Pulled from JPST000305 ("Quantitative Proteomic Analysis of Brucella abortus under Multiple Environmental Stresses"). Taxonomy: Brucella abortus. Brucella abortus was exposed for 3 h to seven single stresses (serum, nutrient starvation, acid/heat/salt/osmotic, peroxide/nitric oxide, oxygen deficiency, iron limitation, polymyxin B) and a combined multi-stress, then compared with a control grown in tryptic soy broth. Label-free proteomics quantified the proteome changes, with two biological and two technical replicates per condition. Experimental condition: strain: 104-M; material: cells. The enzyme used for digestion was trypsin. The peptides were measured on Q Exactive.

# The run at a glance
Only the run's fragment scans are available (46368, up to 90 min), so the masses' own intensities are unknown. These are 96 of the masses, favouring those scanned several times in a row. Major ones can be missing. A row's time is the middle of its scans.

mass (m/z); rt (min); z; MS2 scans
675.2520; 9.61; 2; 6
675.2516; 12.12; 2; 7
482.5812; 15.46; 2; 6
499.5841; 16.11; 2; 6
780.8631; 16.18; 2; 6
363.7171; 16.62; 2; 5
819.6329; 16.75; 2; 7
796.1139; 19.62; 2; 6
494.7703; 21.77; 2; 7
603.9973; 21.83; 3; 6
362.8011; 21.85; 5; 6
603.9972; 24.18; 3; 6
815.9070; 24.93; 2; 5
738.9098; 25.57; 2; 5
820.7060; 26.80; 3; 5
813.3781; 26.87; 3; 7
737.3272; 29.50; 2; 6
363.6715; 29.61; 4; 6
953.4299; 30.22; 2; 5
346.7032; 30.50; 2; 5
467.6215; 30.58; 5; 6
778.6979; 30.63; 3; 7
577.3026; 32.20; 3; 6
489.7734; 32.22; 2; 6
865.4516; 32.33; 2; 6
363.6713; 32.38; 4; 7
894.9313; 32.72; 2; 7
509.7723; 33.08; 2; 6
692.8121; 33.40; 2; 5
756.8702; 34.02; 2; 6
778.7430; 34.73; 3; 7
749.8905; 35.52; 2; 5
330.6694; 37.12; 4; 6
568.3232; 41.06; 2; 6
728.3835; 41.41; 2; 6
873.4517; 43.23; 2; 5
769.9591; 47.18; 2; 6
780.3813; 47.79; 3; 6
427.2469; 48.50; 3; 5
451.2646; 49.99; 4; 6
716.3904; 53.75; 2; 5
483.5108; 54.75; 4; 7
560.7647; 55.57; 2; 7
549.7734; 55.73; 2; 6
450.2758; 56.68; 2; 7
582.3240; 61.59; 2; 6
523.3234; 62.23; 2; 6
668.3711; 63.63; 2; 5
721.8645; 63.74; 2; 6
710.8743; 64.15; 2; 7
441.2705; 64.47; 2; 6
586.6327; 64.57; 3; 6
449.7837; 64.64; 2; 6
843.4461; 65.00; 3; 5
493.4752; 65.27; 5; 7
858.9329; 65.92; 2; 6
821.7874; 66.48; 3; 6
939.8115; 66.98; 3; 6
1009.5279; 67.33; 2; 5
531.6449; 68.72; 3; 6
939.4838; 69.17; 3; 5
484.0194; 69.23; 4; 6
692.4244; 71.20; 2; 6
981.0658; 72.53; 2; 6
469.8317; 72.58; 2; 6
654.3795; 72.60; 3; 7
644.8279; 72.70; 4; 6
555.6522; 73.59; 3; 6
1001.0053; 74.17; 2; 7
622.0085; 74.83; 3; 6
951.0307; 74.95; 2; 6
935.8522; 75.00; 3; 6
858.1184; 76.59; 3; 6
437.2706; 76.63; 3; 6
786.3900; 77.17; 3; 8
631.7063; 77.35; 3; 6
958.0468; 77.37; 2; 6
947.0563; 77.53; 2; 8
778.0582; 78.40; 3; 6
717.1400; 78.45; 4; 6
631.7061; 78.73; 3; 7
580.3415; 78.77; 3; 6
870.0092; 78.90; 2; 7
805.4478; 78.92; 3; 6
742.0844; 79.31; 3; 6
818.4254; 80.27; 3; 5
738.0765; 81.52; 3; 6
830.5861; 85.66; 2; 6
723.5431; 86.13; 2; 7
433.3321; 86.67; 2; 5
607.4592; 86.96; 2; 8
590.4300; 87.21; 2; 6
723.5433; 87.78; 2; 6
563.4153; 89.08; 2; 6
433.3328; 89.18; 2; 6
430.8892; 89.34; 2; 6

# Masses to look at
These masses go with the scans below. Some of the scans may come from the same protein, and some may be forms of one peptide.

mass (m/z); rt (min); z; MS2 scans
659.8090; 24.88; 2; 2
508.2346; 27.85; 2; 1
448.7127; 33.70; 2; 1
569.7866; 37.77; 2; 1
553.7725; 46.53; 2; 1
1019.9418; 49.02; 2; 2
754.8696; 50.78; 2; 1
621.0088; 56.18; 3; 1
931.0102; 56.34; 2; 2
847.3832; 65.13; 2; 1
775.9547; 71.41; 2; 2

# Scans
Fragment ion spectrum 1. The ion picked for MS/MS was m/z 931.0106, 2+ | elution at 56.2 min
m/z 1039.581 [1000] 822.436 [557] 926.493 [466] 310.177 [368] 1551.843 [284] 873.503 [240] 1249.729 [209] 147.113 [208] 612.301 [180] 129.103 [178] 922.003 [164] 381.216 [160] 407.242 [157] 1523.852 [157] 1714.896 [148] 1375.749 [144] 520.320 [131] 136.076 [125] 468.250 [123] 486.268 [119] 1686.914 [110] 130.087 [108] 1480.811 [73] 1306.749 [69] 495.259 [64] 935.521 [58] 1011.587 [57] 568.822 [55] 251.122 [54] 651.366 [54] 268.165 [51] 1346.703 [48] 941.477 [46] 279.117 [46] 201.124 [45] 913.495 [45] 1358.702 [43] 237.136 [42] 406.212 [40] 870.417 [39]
Leading candidate: DITRPTLEIPLGSSAYK
Posterior probability: 99%
Peak assignments: y1-H2O (129.10), y1-NH3 (130.09), imm. Y (136.08), y1 (147.11), a2 (201.12), PLG internal (268.17), y2 (310.18), y3 (381.22), y4 (468.25), b4 (486.27), b10²⁺ (568.82), y6 (612.30), y8 (822.44), y16²⁺ (873.50), precursor-H2O²⁺ (922.00), b8 (926.49), y9 (935.52), a9 (1011.59), b9 (1039.58), b11 (1249.73), b12 (1306.75), y13 (1375.75), b14 (1480.81), a15 (1523.85), b15 (1551.84), a16 (1686.91), b16 (1714.90)

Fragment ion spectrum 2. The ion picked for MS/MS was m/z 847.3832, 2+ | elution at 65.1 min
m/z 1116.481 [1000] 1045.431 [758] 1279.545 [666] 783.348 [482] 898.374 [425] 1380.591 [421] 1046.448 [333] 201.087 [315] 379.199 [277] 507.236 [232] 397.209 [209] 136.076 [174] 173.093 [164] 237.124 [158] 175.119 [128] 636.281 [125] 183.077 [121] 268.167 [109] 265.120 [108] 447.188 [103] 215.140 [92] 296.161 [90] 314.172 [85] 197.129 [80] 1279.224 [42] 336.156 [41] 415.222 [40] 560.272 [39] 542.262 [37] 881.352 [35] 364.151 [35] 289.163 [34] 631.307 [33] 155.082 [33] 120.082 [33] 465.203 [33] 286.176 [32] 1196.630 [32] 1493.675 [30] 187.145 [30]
Leading candidate: EALTYAFDFESMNR
Posterior probability: 99%
Peak assignments: imm. F (120.08), imm. Y (136.08), a2 (173.09), y1 (175.12), b2-H2O (183.08), LT-CO internal (187.15), LT-H2O internal (197.13), b2 (201.09), LT internal (215.14), TY-CO internal (237.12), TY internal (265.12), a3 (286.18), y2 (289.16), b3-H2O (296.16), b3 (314.17), TYA internal (336.16), FES internal (364.15), b4-H2O (397.21), b4 (415.22), y4 (507.24), b5-H2O (560.27), b6-H2O (631.31), y5 (636.28), y6 (783.35), y7-NH3 (881.35), y7 (898.37), y9 (1116.48), y10 (1279.55), y11 (1380.59), y12 (1493.68)

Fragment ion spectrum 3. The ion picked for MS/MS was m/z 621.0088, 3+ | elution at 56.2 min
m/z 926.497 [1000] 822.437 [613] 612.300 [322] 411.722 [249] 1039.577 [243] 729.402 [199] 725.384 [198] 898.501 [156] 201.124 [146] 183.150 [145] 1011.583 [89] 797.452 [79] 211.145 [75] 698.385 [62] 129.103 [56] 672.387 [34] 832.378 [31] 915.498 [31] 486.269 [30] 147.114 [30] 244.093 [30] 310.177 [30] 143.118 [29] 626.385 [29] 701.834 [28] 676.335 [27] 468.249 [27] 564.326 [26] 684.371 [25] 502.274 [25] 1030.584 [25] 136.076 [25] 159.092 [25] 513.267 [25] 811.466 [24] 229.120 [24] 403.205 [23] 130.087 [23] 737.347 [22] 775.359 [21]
Same neutral mass as scan 1, in a different charge state and at about the same time. Shared peaks include that scan's b4, b8, b9, y1, y2, y4, y6 and y8.
Leading candidate: DITRPTLEIPLGSSAYK
Posterior probability: 99%
Peak assignments: y1-H2O (129.10), y1-NH3 (130.09), imm. Y (136.08), y1 (147.11), IP-CO internal (183.15), a2 (201.12), IP internal (211.15), b2 (229.12), y2 (310.18), y8-NH3²⁺ (403.21), y8²⁺ (411.72), y4 (468.25), b4 (486.27), PLGSSA internal (513.27), y6 (612.30), b6 (684.37), y7 (725.38), b7 (797.45), y8 (822.44), a8 (898.50), b8 (926.50), a9 (1011.58), b9 (1039.58)

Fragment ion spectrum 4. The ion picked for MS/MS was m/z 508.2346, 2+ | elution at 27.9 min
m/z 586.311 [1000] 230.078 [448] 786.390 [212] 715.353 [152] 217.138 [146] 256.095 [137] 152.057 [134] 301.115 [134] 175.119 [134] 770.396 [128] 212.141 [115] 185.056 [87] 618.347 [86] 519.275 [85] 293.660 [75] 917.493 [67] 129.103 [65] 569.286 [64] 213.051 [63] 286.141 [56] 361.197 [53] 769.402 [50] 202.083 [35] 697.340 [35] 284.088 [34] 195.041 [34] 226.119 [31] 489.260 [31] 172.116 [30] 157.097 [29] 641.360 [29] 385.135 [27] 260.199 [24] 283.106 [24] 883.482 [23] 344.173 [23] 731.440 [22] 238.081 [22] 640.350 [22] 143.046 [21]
Leading candidate: DNAEPQWR
Posterior probability: 99%
Peak assignments: y1 (175.12), a2 (202.08), b2-NH3 (213.05), PQ internal (226.12), b2 (230.08), b3-H2O (283.11), b3-NH3 (284.09), y4²⁺ (293.66), b3 (301.12), y2-NH3 (344.17), y2 (361.20), y3 (489.26), y4-NH3 (569.29), y4 (586.31), y5-H2O (697.34), y5 (715.35), y6 (786.39)

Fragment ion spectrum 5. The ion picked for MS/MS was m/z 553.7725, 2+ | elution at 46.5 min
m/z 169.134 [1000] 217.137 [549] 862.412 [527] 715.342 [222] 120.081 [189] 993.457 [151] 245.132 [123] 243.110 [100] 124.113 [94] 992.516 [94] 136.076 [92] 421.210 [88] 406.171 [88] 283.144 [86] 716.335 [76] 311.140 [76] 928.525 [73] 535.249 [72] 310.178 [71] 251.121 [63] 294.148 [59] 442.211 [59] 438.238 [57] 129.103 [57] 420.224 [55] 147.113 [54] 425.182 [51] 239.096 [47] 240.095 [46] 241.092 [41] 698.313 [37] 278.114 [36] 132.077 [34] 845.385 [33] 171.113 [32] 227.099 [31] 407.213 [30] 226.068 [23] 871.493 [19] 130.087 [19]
Leading candidate: LMFYNQYK
Posterior probability: 99%
Peak assignments: imm. F (120.08), y1-H2O (129.10), y1-NH3 (130.09), imm. Y (136.08), y1 (147.11), a2 (217.14), NQ internal (243.11), b2 (245.13), YN internal (278.11), FY-CO internal (283.14), y2 (310.18), FY internal (311.14), YNQ internal (406.17), y3-H2O (420.22), y3-NH3 (421.21), FYN internal (425.18), y3 (438.24), y4-NH3 (535.25), y5-NH3 (698.31), y5 (715.34), y6-NH3 (845.39), y6 (862.41), y7 (993.46)

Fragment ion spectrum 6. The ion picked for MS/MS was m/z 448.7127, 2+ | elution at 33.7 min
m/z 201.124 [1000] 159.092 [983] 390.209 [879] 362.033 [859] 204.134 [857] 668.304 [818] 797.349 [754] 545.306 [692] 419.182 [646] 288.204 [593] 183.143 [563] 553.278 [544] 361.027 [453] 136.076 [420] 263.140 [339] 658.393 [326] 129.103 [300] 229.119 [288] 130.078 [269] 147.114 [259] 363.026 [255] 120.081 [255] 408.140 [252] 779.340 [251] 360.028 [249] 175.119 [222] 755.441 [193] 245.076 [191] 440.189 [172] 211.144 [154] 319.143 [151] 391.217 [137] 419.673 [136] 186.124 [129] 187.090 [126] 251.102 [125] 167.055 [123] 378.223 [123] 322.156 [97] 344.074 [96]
Leading candidate: VEDYWGK
Posterior probability: 99%
Peak assignments: y1-H2O (129.10), imm. Y (136.08), y1 (147.11), imm. W (159.09), y2-H2O (186.12), a2 (201.12), y2 (204.13), b2 (229.12), ED internal (245.08), EDY internal (408.14), y4 (553.28), y5 (668.30), y6-H2O (779.34), y6 (797.35)

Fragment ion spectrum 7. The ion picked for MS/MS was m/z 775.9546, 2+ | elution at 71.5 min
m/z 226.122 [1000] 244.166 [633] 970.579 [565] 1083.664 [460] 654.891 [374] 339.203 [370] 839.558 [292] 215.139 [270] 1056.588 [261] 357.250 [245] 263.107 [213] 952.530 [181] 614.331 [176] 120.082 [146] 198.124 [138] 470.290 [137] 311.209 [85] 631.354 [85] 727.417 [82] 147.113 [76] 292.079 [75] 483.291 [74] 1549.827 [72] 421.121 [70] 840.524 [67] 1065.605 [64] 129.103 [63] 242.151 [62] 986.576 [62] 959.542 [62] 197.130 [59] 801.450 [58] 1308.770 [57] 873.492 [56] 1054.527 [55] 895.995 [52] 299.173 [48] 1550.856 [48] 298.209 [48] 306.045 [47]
Leading candidate: ELPQIMGQLAILPK
Posterior probability: 90%
Peak assignments: y1-H2O (129.10), y1 (147.11), a2 (215.14), y2 (244.17), GQL internal (299.17), LPQ internal (339.20), y3 (357.25), y12²⁺ (654.89), y9 (970.58), y10 (1083.66), y12 (1308.77)

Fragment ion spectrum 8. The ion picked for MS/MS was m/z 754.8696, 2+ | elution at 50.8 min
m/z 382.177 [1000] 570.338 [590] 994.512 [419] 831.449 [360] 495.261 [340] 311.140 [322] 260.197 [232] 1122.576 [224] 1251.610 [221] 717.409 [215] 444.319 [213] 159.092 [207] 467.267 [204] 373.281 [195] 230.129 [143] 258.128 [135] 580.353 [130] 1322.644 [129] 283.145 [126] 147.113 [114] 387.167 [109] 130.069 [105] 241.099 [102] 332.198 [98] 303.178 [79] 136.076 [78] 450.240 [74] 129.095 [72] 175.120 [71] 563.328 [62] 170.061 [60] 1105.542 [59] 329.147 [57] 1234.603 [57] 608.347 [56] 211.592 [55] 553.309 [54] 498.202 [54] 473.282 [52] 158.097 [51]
Leading candidate: WAEQYNFPAVQR
Posterior probability: 99%
Peak assignments: imm. Y (136.08), imm. W (159.09), y1 (175.12), a2 (230.13), b2 (258.13), y2 (303.18), AEQ internal (329.15), b3 (387.17), y4 (473.28), b4-NH3 (498.20), y5-NH3 (553.31), y5 (570.34), y6 (717.41), y7 (831.45), y8 (994.51), y9-NH3 (1105.54), y9 (1122.58), y10-NH3 (1234.60), y10 (1251.61), y11 (1322.64)

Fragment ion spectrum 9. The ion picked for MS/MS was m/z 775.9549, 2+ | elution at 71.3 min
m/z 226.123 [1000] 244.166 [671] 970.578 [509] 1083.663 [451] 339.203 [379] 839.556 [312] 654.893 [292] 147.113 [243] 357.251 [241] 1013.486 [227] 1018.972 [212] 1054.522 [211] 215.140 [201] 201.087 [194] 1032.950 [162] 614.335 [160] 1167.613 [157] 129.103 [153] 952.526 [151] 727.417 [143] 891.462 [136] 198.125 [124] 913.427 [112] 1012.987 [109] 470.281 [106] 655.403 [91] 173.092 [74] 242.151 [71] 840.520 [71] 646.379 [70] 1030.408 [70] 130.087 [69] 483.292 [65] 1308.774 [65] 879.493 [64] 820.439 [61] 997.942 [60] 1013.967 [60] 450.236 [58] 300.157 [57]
Same precursor as scan 7 and at about the same time. Shared peaks include scan 7's y1, y2, y3, y9, y10, y12 and y12²⁺.
Leading candidate: ELPQIMGQLAILPK
Posterior probability: 90%
Peak assignments: y1-H2O (129.10), y1-NH3 (130.09), y1 (147.11), a2 (215.14), y2 (244.17), LPQ internal (339.20), y3 (357.25), b4-H2O (450.24), y12-NH3²⁺ (646.38), y12²⁺ (654.89), y9 (970.58), y10 (1083.66), y12 (1308.77)

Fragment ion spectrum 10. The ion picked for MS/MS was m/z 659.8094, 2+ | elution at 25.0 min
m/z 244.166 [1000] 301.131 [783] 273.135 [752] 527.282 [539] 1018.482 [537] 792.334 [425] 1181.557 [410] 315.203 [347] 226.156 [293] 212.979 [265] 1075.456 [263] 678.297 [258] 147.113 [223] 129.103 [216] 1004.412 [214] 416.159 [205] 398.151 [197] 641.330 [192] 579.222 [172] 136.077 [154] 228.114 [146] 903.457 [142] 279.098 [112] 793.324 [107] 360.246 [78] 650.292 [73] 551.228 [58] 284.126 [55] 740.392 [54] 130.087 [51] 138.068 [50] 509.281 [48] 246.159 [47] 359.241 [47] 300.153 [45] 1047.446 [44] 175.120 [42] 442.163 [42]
Leading candidate: HYDYVNPDAPK
Posterior probability: 99%
Peak assignments: y1-H2O (129.10), y1-NH3 (130.09), imm. Y (136.08), y1 (147.11), y2-H2O (226.16), y2 (244.17), a2 (273.14), YD internal (279.10), PDA internal (284.13), b2 (301.13), y3 (315.20), b3-H2O (398.15), b3 (416.16), YDY internal (442.16), y5-H2O (509.28), y5 (527.28), a4 (551.23), b4 (579.22), y6 (641.33), a5 (650.29), b5 (678.30), y7 (740.39), b6 (792.33), y8 (903.46), b8 (1004.41), y9 (1018.48), b9 (1075.46), y10 (1181.56)

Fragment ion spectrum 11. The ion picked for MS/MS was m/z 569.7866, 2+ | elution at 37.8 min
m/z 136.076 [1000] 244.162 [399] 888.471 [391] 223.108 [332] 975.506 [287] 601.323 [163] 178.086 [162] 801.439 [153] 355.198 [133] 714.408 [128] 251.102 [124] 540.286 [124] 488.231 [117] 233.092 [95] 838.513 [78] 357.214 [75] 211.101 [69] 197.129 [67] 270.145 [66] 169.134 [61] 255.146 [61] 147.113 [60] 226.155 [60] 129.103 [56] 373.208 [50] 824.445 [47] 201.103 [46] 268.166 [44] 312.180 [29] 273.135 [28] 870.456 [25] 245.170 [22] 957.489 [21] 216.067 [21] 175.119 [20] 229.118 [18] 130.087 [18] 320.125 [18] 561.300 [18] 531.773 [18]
Leading candidate: YSSSLLDEPK
Posterior probability: 99%
Peak assignments: y1-H2O (129.10), y1-NH3 (130.09), imm. Y (136.08), y1 (147.11), a2 (223.11), y2-H2O (226.16), LD internal (229.12), b2-H2O (233.09), y2 (244.16), b2 (251.10), b3-H2O (320.13), y3-H2O (355.20), y3 (373.21), y4 (488.23), y5 (601.32), y6 (714.41), y7 (801.44), y8-H2O (870.46), y8 (888.47), y9-H2O (957.49), y9 (975.51)

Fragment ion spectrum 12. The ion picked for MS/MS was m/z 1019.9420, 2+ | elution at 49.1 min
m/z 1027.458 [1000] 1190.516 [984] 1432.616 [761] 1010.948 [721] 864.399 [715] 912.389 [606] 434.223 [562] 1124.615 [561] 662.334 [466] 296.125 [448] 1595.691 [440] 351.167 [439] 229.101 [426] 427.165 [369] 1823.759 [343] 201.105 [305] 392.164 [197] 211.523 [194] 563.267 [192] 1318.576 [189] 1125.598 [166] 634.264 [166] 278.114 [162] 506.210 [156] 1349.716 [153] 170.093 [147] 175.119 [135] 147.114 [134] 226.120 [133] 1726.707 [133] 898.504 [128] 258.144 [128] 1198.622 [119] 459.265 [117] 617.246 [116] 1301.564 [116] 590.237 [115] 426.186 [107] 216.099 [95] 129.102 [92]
Leading candidate: QSPMYNQYYSDVESAEK
Posterior probability: 99%
Peak assignments: y1-H2O (129.10), y1 (147.11), PM-CO internal (201.11), b2 (216.10), PM internal (229.10), y2-H2O (258.14), YN internal (278.11), b3-NH3 (296.13), PMY internal (392.16), b4-H2O (426.19), b4-NH3 (427.17), y4 (434.22), PMYN internal (506.21), y5 (563.27), b5-NH3 (590.24), PMYNQ internal (634.26), y6 (662.33), y8 (864.40), y15²⁺ (912.39), precursor-H2O²⁺ (1010.95), y9 (1027.46), y10 (1190.52), y11-NH3 (1301.56), y11 (1318.58), y12 (1432.62), y13 (1595.69), y14 (1726.71), y15 (1823.76)

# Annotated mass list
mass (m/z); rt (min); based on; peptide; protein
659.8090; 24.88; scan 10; HYDYVNPDAPK; ABC transporter, periplasmic substrate-binding protein, hypothetical (Q57G01)
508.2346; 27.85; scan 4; DNAEPQWR; ABC transporter, periplasmic substrate-binding protein, hypothetical (Q57G01)
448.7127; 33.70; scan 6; VEDYWGK; ABC transporter, periplasmic substrate-binding protein, hypothetical (Q57G01)
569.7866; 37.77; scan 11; YSSSLLDEPK; ABC transporter, periplasmic substrate-binding protein, hypothetical (Q57G01)
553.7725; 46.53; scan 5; LMFYNQYK; ABC transporter, periplasmic substrate-binding protein, hypothetical (Q57G01)
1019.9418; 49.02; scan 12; QSPMYNQYYSDVESAEK; ABC transporter, periplasmic substrate-binding protein, hypothetical (Q57G01)
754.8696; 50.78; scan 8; WAEQYNFPAVQR; ABC transporter, periplasmic substrate-binding protein, hypothetical (Q57G01)
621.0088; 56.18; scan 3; DITRPTLEIPLGSSAYK; ABC transporter, periplasmic substrate-binding protein, hypothetical (Q57G01)
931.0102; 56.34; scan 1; DITRPTLEIPLGSSAYK; ABC transporter, periplasmic substrate-binding protein, hypothetical (Q57G01)
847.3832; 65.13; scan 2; EALTYAFDFESMNR; ABC transporter, periplasmic substrate-binding protein, hypothetical (Q57G01)
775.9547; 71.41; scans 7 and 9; ELPQIMGQLAILPK; ABC transporter, periplasmic substrate-binding protein, hypothetical (Q57G01)

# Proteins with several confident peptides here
- Scans 1, 2, 3, 4, 5, 6, 7, 8, 9, 10, 11 and 12: 10 peptides of ABC transporter, periplasmic substrate-binding protein, hypothetical (BruAb1_0010, Q57G01). These scans cover residues 24-41, 48-58, 157-173, 190-203, 217-233, 248-254, 300-311 and 346-367 of its 622 residues.